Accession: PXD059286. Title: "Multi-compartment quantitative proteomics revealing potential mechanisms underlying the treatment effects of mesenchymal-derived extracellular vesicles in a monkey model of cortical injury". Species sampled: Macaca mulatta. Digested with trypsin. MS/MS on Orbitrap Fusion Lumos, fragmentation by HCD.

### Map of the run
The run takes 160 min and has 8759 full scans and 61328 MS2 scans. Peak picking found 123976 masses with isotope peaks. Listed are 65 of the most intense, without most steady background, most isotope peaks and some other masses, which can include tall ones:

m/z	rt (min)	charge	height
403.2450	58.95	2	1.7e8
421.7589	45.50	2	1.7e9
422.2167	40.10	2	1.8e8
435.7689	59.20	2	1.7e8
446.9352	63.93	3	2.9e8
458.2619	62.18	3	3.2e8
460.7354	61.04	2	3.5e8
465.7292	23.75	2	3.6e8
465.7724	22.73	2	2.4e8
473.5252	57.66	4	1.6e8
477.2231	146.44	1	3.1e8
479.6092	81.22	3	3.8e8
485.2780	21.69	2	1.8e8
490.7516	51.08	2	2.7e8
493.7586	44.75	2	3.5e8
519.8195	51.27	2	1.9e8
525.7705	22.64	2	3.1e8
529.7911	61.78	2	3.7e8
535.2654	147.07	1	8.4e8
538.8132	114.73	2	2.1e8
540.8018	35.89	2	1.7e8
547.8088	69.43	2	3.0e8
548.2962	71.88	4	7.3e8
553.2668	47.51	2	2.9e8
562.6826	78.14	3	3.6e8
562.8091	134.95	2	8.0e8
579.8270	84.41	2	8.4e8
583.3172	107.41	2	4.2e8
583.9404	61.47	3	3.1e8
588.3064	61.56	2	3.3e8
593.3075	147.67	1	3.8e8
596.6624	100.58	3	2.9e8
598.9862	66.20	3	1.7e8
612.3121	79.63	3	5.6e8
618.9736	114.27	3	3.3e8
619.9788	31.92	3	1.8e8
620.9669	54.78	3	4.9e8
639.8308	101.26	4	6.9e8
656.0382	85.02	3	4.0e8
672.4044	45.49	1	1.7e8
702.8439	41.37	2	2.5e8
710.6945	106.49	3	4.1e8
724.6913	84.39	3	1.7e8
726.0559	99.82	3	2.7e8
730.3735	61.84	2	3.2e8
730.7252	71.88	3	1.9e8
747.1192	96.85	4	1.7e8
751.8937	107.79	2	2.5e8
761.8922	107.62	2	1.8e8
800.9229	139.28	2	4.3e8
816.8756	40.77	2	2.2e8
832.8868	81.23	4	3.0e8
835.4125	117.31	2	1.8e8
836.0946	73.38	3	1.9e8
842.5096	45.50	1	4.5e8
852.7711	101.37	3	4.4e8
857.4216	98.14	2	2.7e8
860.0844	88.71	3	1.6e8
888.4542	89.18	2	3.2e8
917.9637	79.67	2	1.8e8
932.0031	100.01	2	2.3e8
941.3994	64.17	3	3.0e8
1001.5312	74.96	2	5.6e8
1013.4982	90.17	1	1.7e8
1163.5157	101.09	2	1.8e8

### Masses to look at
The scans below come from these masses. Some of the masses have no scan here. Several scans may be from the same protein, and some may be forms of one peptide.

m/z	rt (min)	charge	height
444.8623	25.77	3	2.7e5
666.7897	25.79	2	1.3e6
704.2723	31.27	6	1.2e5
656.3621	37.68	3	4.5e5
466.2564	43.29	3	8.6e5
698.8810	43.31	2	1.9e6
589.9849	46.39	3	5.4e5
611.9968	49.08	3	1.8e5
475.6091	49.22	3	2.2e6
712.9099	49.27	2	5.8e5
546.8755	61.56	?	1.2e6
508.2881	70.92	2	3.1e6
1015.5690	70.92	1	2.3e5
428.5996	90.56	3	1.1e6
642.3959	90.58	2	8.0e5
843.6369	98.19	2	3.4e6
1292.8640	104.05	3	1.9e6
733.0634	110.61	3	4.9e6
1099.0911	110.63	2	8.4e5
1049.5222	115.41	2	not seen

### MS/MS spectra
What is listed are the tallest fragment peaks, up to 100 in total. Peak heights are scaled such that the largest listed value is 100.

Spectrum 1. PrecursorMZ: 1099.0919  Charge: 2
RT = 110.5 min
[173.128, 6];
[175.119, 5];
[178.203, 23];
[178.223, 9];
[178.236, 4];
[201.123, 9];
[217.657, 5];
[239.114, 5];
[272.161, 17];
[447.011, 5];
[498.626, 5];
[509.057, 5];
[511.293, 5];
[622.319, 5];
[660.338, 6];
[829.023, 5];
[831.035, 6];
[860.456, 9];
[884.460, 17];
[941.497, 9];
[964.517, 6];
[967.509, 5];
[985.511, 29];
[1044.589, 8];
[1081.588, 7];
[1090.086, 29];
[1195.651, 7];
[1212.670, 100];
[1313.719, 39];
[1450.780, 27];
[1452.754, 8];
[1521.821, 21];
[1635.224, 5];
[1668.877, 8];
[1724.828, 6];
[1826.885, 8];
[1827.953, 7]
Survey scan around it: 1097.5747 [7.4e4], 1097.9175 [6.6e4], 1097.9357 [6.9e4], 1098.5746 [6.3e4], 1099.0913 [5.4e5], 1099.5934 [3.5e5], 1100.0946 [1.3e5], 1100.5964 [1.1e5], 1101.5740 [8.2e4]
Peptide matches:
1. SLAVGTFAHTPALASLGLSNNR | 0.99
Protein: Insulin-like growth factor-binding protein complex acid labile subunit (IGFALS, F6Y7Q4)
Explained peaks: 173.128 [a(2)+]; 175.119 [y(1)+]; 201.123 [b(2)+]; 239.114 [internal HT]; 272.161 [b(3)+]; 511.293 [b(6)-H2O+]; 660.338 [y(6)+]; 860.456 [y(8)+]; 884.460 [b(9)+]; 967.509 [b(10)-H2O+]; 985.511 [b(10)+]; 1044.589 [y(10)+]; 1090.086 [prec-H2O++]; 1195.651 [y(12)-NH3+]; 1212.670 [y(12)+]; 1313.719 [y(13)+]; 1450.780 [y(14)+]; 1521.821 [y(15)+]; 1668.877 [y(16)+]

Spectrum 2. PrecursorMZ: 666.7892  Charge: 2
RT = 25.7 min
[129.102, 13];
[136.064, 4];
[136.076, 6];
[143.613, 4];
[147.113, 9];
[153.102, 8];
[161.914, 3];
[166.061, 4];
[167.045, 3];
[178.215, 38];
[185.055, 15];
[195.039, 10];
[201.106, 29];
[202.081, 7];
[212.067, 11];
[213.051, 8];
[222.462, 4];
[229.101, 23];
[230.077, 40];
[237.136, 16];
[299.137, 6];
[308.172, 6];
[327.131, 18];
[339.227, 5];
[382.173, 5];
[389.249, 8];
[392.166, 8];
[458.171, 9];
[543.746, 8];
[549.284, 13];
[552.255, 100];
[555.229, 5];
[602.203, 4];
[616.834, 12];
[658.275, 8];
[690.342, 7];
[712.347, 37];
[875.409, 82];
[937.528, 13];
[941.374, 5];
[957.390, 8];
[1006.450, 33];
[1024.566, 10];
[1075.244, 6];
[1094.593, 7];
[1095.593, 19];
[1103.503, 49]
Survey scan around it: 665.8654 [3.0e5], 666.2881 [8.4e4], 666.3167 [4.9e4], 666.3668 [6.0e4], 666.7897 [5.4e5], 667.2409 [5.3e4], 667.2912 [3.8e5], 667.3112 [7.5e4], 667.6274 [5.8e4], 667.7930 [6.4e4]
Peptide matches:
1. DNPMYYC(cam)NKK | 0.99
Protein: Attractin (ATRN, F6X837)
Explained peaks: 129.102 [y(1)-H2O+]; 136.076 [imm(Y)]; 147.113 [y(1)+]; 201.106 [internal PM-CO]; 202.081 [a(2)+]; 212.067 [b(2)-H2O+]; 213.051 [b(2)-NH3+]; 229.101 [internal PM]; 230.077 [b(2)+]; 299.137 [a(3)+]; 327.131 [b(3)+]; 389.249 [y(3)+]; 392.166 [internal PMY]; 458.171 [b(4)+]; 543.746 [y(8)-NH3++]; 549.284 [y(4)+]; 552.255 [y(8)++]; 555.229 [internal PMYY]; 658.275 [prec-NH3++]; 712.347 [y(5)+]; 875.409 [y(6)+]; 1006.450 [y(7)+]; 1103.503 [y(8)+]

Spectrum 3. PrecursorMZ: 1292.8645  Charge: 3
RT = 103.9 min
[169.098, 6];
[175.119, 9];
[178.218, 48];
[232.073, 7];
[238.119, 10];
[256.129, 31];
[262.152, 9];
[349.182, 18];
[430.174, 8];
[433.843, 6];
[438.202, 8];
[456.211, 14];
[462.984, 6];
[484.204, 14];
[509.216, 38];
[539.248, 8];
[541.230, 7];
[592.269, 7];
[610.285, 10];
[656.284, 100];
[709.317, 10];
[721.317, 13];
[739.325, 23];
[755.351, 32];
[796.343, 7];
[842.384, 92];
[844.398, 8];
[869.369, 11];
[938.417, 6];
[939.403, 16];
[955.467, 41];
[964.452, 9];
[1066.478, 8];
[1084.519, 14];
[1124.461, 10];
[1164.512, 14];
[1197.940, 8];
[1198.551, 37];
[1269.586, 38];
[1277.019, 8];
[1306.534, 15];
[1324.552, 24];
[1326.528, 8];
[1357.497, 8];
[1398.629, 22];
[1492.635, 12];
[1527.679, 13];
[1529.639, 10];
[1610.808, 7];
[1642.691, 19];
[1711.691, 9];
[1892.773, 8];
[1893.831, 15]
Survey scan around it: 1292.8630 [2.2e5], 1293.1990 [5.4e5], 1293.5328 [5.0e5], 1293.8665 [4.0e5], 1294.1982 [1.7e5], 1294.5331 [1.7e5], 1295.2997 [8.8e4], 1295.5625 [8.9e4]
Peptide matches:
1. AEPGTPGEAEGPAC(cam)PATC(cam)AC(cam)SYDEEANELSVFC(cam)SSR | 0.99
Protein: Insulin-like growth factor-binding protein complex acid labile subunit (IGFALS, F6Y7Q4)
Explained peaks: 169.098 [internal PA]; 175.119 [y(1)+]; 232.073 [internal AC(cam)]; 238.119 [internal PGT-H2O]; 256.129 [internal PGT]; 262.152 [y(2)+]; 349.182 [y(3)+]; 430.174 [internal C(cam)PAT]; 438.202 [b(5)-H2O+]; 456.211 [b(5)+]; 484.204 [internal PGEAE]; 509.216 [y(4)+]; 539.248 [internal PGTPGE]; 592.269 [b(7)-H2O+]; 610.285 [b(7)+]; 656.284 [y(5)+]; 721.317 [b(8)-H2O+]; 739.325 [b(8)+]; 755.351 [y(6)+]; 842.384 [y(7)+]; 939.403 [b(10)+]; 955.467 [y(8)+]; 1084.519 [y(9)+]; 1164.512 [b(13)+]; 1198.551 [y(10)+]; 1269.586 [y(11)+]; 1277.019 [y(22)++]; 1306.534 [b(14)-H2O+]; 1324.552 [b(14)+]; 1398.629 [y(12)+]; 1492.635 [b(16)+]; 1527.679 [y(13)+]; 1642.691 [y(14)+]; 1892.773 [y(16)+]

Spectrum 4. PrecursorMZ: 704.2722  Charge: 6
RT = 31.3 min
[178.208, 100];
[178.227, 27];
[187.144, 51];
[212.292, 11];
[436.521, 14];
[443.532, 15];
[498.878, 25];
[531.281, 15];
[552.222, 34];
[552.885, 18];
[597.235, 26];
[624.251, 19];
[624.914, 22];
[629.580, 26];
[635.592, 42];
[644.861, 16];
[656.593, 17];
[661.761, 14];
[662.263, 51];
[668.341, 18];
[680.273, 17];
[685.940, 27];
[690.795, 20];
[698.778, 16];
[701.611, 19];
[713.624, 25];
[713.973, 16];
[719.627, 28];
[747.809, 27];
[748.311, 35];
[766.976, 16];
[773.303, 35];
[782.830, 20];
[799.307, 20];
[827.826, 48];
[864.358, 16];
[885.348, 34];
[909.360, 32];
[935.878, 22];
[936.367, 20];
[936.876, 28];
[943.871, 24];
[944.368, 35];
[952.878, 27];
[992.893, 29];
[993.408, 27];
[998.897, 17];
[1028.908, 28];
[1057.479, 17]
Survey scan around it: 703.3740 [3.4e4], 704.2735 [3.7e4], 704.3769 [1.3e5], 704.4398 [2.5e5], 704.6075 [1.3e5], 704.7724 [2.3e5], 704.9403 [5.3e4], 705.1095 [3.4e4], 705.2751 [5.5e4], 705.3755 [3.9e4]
Peptide matches:
1. TLDHDRC(cam)DQHTDC(cam)YSC(cam)TANTNDC(cam)HWC(cam)NDHC(cam)VPR | 0.90
Protein: Attractin (ATRN, F6X837)
Explained peaks: 187.144 [a(2)+]; 498.878 [b(12)+++]; 531.281 [y(4)+]; 552.222 [b(13)+++]; 624.251 [y(14)+++]; 635.592 [b(15)+++]; 662.263 [y(15)+++]; 668.341 [y(5)+]; 685.940 [y(16)+++]; 690.795 [y(10)++]; 719.627 [y(17)+++]; 747.809 [b(12)++]; 748.311 [b(12)++ iso1]; 827.826 [b(13)++]; 885.348 [y(13)++]; 909.360 [b(14)++]; 935.878 [y(14)++]; 943.871 [b(15)-H2O++]; 944.368 [b(15)-NH3++]; 952.878 [b(15)++]; 992.893 [y(15)++]

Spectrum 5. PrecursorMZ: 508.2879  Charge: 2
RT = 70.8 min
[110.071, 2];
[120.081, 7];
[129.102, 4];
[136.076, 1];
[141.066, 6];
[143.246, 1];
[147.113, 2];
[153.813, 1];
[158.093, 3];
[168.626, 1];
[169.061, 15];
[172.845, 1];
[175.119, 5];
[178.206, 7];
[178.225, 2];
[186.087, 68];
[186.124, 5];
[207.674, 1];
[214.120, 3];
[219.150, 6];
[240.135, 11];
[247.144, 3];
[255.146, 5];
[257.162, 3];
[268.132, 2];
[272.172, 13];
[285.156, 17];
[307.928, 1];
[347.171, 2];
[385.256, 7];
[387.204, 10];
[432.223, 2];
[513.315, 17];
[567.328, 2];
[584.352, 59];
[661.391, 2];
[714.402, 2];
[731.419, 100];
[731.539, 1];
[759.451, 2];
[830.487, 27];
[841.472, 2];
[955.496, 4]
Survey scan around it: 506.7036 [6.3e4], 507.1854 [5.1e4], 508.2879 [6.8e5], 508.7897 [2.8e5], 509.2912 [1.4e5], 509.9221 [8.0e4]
Peptide matches:
1. ANVFAQLPR | 0.99
Protein: Insulin-like growth factor-binding protein complex acid labile subunit (IGFALS, F6Y7Q4)
Explained peaks: 120.081 [imm(F)]; 158.093 [a(2)+]; 169.061 [b(2)-NH3+]; 175.119 [y(1)+]; 186.087 [b(2)+]; 186.124 [internal NV-CO]; 214.120 [internal NV]; 219.150 [internal VF-CO]; 247.144 [internal VF]; 255.146 [y(2)-NH3+]; 257.162 [y(4)++]; 268.132 [b(3)-NH3+]; 272.172 [y(2)+]; 285.156 [b(3)+]; 347.171 [internal FAQ]; 385.256 [y(3)+]; 432.223 [b(4)+]; 513.315 [y(4)+]; 567.328 [y(5)-NH3+]; 584.352 [y(5)+]; 731.419 [y(6)+]; 830.487 [y(7)+]

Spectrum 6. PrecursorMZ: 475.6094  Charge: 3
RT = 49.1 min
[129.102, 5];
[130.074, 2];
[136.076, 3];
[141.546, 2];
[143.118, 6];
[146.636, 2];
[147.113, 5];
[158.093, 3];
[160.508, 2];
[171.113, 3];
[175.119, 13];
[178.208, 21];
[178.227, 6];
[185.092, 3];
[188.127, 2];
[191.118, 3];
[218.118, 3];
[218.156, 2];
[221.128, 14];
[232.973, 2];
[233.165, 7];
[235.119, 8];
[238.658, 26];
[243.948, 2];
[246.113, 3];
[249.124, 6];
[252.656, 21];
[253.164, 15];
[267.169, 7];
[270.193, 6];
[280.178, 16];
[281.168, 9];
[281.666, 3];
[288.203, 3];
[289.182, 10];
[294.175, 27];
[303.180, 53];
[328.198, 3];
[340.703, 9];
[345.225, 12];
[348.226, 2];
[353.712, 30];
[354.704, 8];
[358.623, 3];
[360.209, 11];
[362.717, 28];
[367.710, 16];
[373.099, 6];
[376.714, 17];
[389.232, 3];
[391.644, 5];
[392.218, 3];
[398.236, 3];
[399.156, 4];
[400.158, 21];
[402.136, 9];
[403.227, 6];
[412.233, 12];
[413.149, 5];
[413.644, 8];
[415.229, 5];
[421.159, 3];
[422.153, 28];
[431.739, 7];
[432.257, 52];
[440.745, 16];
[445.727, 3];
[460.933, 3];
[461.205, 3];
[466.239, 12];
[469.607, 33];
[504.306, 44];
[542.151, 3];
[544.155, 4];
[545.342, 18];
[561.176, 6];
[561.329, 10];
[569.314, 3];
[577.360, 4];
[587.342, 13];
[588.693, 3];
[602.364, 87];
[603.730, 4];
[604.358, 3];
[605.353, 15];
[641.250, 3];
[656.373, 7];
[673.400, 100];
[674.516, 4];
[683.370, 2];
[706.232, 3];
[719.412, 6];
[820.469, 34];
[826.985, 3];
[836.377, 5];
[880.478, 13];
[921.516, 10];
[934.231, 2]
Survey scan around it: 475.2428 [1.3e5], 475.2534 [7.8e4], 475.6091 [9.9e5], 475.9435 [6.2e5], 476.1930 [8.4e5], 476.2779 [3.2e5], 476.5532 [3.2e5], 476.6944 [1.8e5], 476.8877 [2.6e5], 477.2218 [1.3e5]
Peptide matches:
1. IRPHTFAGLSGLR | 0.99
Protein: Insulin-like growth factor-binding protein complex acid labile subunit (IGFALS, F6Y7Q4)
Explained peaks: 143.118 [internal GL-CO]; 158.093 [y(1)-NH3+]; 171.113 [internal GL]; 175.119 [y(1)+]; 221.128 [internal TF-CO]; 235.119 [internal PH]; 249.124 [internal TF]; 252.656 [b(4)++]; 253.164 [b(2)-NH3+]; 270.193 [b(2)+]; 288.203 [y(2)+]; 294.175 [b(5)-H2O++]; 303.180 [b(5)++]; 328.198 [y(3)-NH3+]; 345.225 [y(3)+]; 367.710 [b(6)-H2O++]; 376.714 [b(6)++]; 403.227 [b(7)-H2O++]; 412.233 [b(7)++]; 415.229 [y(4)-NH3+]; 431.739 [b(8)-H2O++]; 432.257 [y(4)+]; 440.745 [b(8)++]; 469.607 [prec-H2O+++]; 504.306 [b(4)+]; 545.342 [y(5)+]; 569.314 [b(11)++]; 577.360 [a(5)+]; 587.342 [b(5)-H2O+]; 602.364 [y(6)+]; 605.353 [b(5)+]; 656.373 [y(12)++]; 673.400 [y(7)+]; 820.469 [y(8)+]; 880.478 [b(8)+]; 921.516 [y(9)+]

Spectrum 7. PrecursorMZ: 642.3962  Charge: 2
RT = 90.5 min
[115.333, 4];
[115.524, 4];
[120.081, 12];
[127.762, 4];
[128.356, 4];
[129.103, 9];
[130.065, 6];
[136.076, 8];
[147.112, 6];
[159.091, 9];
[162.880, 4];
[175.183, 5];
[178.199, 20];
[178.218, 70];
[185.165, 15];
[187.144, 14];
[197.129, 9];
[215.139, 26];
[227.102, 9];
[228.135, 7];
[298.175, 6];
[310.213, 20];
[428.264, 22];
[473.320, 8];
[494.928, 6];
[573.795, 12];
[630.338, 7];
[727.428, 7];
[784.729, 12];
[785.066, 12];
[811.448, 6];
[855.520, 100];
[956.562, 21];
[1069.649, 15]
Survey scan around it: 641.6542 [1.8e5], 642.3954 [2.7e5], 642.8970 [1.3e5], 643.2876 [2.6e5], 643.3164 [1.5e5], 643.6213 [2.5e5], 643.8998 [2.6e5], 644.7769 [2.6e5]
Peptide matches:
1. LTLTPWVGLRK | 0.99
Protein: Attractin (ATRN, F6X837)
Explained peaks: 129.103 [y(1)-H2O+]; 147.112 [y(1)+]; 159.091 [imm(W)]; 187.144 [a(2)+]; 197.129 [b(2)-H2O+]; 215.139 [b(2)+]; 310.213 [b(3)-H2O+]; 428.264 [y(7)++]; 473.320 [y(4)+]; 855.520 [y(7)+]; 956.562 [y(8)+]; 1069.649 [y(9)+]

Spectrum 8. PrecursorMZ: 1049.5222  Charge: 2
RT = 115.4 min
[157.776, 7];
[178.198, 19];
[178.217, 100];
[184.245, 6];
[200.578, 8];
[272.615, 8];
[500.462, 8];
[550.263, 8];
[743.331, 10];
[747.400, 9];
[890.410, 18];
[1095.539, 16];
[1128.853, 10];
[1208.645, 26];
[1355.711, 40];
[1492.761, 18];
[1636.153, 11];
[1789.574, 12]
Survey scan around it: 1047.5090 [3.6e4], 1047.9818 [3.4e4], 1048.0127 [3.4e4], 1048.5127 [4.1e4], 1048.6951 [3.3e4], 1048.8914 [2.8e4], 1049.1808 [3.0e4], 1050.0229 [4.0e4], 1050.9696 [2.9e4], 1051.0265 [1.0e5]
Peptide matches:
1. TFEDLHFLEELQLGHNR | 0.90
Protein: Insulin-like growth factor-binding protein complex acid labile subunit (IGFALS, F6Y7Q4)
Explained peaks: 743.331 [b(6)+]; 890.410 [b(7)+]; 1095.539 [y(9)+]; 1208.645 [y(10)+]; 1355.711 [y(11)+]; 1492.761 [y(12)+]

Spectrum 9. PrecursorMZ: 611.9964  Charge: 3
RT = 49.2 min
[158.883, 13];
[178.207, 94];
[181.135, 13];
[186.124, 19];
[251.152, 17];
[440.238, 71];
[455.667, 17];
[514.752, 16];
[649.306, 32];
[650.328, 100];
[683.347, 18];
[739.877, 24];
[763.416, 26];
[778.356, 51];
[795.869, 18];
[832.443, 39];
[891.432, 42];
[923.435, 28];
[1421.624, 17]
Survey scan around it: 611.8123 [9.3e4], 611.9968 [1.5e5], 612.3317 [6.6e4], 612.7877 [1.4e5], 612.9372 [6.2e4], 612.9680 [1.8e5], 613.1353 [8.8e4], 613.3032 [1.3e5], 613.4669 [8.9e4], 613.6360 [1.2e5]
Peptide matches:
1. GLGKLHSLHLEGSC(cam)LGR | 0.90
Protein: Insulin-like growth factor-binding protein complex acid labile subunit (IGFALS, F6Y7Q4)
Explained peaks: 514.752 [y(9)++]; 649.306 [y(6)+]; 683.347 [y(12)++]; 739.877 [y(13)++]; 778.356 [y(7)+]; 832.443 [y(15)++]; 891.432 [y(8)+]

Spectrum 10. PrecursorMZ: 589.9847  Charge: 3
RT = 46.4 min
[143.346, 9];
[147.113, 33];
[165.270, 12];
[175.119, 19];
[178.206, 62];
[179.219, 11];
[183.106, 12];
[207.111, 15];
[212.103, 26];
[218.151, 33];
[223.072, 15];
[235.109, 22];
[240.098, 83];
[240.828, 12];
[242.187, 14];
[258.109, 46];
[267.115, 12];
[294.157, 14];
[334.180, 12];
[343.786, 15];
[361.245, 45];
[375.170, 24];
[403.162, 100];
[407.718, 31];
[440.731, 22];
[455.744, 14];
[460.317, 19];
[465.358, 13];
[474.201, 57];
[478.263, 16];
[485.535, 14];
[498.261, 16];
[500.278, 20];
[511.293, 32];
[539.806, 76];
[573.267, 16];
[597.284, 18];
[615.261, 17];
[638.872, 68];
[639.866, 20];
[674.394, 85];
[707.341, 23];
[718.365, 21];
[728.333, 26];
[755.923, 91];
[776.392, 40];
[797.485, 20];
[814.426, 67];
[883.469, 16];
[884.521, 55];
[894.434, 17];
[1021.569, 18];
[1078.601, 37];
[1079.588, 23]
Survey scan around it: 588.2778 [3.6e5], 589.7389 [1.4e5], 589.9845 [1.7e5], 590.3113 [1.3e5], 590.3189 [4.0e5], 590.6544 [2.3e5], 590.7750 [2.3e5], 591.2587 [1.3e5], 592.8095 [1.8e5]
Peptide matches:
1. EQYAVVGHSSHIVTLK | 0.99
Protein: Attractin (ATRN, F6X837)
Explained peaks: 147.113 [y(1)+]; 207.111 [internal YA-CO]; 235.109 [internal YA]; 240.098 [b(2)-H2O+]; 242.187 [y(2)-H2O+]; 258.109 [b(2)+]; 294.157 [internal VGH]; 361.245 [y(3)+]; 403.162 [b(3)-H2O+]; 460.317 [y(4)+]; 474.201 [b(4)-H2O+]; 511.293 [y(9)++]; 539.806 [y(10)++]; 573.267 [b(5)-H2O+]; 638.872 [y(12)++]; 674.394 [y(13)++]; 755.923 [y(14)++]; 797.485 [y(7)+]; 884.521 [y(8)+]; 1078.601 [y(10)+]

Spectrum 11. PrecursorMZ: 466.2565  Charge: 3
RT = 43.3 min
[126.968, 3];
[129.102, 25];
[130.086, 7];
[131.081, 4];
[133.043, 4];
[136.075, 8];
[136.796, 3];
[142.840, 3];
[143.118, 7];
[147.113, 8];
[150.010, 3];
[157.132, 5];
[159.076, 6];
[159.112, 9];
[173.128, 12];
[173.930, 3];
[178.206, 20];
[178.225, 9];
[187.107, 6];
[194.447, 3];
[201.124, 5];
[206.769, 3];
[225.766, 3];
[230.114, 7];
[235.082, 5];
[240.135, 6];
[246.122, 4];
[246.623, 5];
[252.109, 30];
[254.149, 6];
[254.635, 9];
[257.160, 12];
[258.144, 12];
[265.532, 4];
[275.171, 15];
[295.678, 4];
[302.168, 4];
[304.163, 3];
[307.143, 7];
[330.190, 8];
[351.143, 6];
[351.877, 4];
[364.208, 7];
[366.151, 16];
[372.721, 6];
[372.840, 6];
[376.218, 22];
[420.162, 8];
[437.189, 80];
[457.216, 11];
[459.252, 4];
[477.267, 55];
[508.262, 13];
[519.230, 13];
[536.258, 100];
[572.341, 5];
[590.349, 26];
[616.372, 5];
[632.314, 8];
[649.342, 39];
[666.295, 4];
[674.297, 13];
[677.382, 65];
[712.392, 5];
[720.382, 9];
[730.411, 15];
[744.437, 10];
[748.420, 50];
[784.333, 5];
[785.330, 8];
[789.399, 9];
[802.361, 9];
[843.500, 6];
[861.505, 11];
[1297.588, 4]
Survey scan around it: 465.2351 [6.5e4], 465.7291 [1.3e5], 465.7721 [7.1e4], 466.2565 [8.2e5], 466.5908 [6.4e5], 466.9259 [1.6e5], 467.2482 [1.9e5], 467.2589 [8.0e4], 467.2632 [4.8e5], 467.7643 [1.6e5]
Peptide matches:
1. NHNAVLASLTTQK | 0.99
Protein: Attractin (ATRN, F6X837)
Explained peaks: 129.102 [y(1)-H2O+]; 130.086 [y(1)-NH3+]; 131.081 [internal AS-CO]; 147.113 [y(1)+]; 159.076 [internal AS]; 173.128 [internal SL-CO]; 201.124 [internal SL]; 230.114 [internal TQ]; 235.082 [b(2)-NH3+]; 252.109 [b(2)+]; 257.160 [y(2)-H2O+]; 258.144 [y(2)-NH3+]; 275.171 [y(2)+]; 295.678 [y(5)++]; 330.190 [y(6)-H2O++]; 366.151 [b(3)+]; 376.218 [y(3)+]; 420.162 [b(4)-NH3+]; 437.189 [b(4)+]; 459.252 [y(4)-H2O+]; 477.267 [y(4)+]; 508.262 [a(5)+]; 519.230 [b(5)-NH3+]; 536.258 [b(5)+]; 572.341 [y(5)-H2O+]; 590.349 [y(5)+]; 632.314 [b(6)-NH3+]; 649.342 [b(6)+]; 677.382 [y(6)+]; 720.382 [b(7)+]; 730.411 [y(7)-H2O+]; 748.420 [y(7)+]; 789.399 [b(8)-H2O+]; 843.500 [y(8)-H2O+]; 861.505 [y(8)+]

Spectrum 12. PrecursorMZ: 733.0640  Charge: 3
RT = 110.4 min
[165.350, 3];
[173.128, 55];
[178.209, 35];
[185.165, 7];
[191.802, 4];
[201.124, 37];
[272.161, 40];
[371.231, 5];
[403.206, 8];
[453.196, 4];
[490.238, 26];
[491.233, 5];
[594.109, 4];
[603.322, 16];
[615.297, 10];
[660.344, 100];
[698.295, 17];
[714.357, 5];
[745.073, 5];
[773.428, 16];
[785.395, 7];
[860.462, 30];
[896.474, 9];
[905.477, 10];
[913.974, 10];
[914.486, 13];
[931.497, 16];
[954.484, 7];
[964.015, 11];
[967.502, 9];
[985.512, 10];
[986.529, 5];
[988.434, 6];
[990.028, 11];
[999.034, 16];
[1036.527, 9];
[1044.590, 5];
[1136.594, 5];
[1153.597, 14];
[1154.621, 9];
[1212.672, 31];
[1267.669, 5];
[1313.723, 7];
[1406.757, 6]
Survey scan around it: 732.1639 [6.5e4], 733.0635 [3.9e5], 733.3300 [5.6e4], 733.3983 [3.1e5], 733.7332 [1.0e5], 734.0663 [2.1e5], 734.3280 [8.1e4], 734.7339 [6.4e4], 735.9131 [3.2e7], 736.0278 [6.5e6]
The same neutral mass as scan 1, in a different charge state and at about the same time. The peaks in common include that scan's b(2)+, b(3)+, b(10)+, y(6)+, y(8)+, y(10)+, y(12)+ and y(13)+.
Peptide matches:
1. SLAVGTFAHTPALASLGLSNNR | 0.99
Protein: Insulin-like growth factor-binding protein complex acid labile subunit (IGFALS, F6Y7Q4)
Explained peaks: 173.128 [a(2)+]; 201.124 [b(2)+]; 272.161 [b(3)+]; 371.231 [b(4)+]; 403.206 [y(3)+]; 490.238 [y(4)+]; 603.322 [y(5)+]; 660.344 [y(6)+]; 773.428 [y(7)+]; 860.462 [y(8)+]; 913.974 [y(18)++]; 931.497 [y(9)+]; 967.502 [b(10)-H2O+]; 985.512 [b(10)+]; 990.028 [y(20)-H2O++]; 999.034 [y(20)++]; 1044.590 [y(10)+]; 1153.597 [b(12)+]; 1212.672 [y(12)+]; 1313.723 [y(13)+]; 1406.757 [b(15)-H2O+]

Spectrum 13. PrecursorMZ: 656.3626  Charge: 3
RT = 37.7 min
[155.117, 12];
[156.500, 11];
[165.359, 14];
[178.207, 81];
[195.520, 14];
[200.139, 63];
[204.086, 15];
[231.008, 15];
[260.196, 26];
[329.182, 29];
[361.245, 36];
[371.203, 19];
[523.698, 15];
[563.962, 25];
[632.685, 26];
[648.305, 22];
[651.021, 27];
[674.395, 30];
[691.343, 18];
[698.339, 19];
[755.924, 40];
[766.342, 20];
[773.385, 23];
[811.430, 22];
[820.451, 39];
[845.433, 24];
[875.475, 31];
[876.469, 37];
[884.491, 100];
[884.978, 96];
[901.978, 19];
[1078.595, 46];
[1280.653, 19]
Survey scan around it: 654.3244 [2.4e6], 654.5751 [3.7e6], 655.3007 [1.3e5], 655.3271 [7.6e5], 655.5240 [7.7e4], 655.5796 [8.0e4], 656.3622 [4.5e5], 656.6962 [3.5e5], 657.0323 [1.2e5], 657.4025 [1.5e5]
Relative to scan 10, this peptide measures about 199.13 Da heavier. Recurring here: scan 10's y(3)+, y(10)+, y(13)++ and y(14)++.
Peptide matches:
1. AKEQYAVVGHSSHIVTLK | 0.90
Protein: Attractin (ATRN, F6X837)
Explained peaks: 200.139 [b(2)+]; 260.196 [y(2)+]; 329.182 [b(3)+]; 361.245 [y(3)+]; 632.685 [y(17)+++]; 674.395 [y(13)++]; 691.343 [b(6)+]; 755.924 [y(14)++]; 773.385 [b(7)-NH3+]; 811.430 [y(15)-NH3++]; 845.433 [b(16)-H2O++]; 875.475 [y(16)-H2O++]; 901.978 [b(17)-H2O++]; 1078.595 [y(10)+]

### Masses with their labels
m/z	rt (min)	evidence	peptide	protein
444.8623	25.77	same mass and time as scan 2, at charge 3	DNPMYYC(cam)NKK	ATRN
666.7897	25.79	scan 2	DNPMYYC(cam)NKK	ATRN
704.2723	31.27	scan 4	TLDHDRC(cam)DQHTDC(cam)YSC(cam)TANTNDC(cam)HWC(cam)NDHC(cam)VPR	ATRN
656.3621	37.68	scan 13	AKEQYAVVGHSSHIVTLK	ATRN
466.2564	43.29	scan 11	NHNAVLASLTTQK	ATRN
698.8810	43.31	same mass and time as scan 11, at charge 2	NHNAVLASLTTQK	ATRN
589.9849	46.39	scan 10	EQYAVVGHSSHIVTLK	ATRN
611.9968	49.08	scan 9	GLGKLHSLHLEGSC(cam)LGR	IGFALS
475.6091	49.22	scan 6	IRPHTFAGLSGLR	IGFALS
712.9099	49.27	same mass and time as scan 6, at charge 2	IRPHTFAGLSGLR	IGFALS
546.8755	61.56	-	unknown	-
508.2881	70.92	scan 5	ANVFAQLPR	IGFALS
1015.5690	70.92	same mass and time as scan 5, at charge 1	ANVFAQLPR	IGFALS
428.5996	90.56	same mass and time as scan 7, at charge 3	LTLTPWVGLRK	ATRN
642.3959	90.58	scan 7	LTLTPWVGLRK	ATRN
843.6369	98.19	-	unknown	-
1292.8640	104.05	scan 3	AEPGTPGEAEGPAC(cam)PATC(cam)AC(cam)SYDEEANELSVFC(cam)SSR	IGFALS
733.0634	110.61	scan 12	SLAVGTFAHTPALASLGLSNNR	IGFALS
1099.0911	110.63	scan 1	SLAVGTFAHTPALASLGLSNNR	IGFALS
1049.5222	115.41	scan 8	TFEDLHFLEELQLGHNR	IGFALS

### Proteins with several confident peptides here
- Scans 1, 3, 5, 6, 8, 9 and 12: 6 peptides of Insulin-like growth factor-binding protein complex acid labile subunit (IGFALS, F6Y7Q4). These scans cover residues 26-61, 134-155, 233-241, 307-323 and 382-411 of its 603 residues.
- Scans 2, 4, 7, 10, 11 and 13: 6 peptides of Attractin (ATRN, F6X837). These scans cover residues 439-456, 699-731, 751-760, 819-831 and 852-862 of its 1430 residues.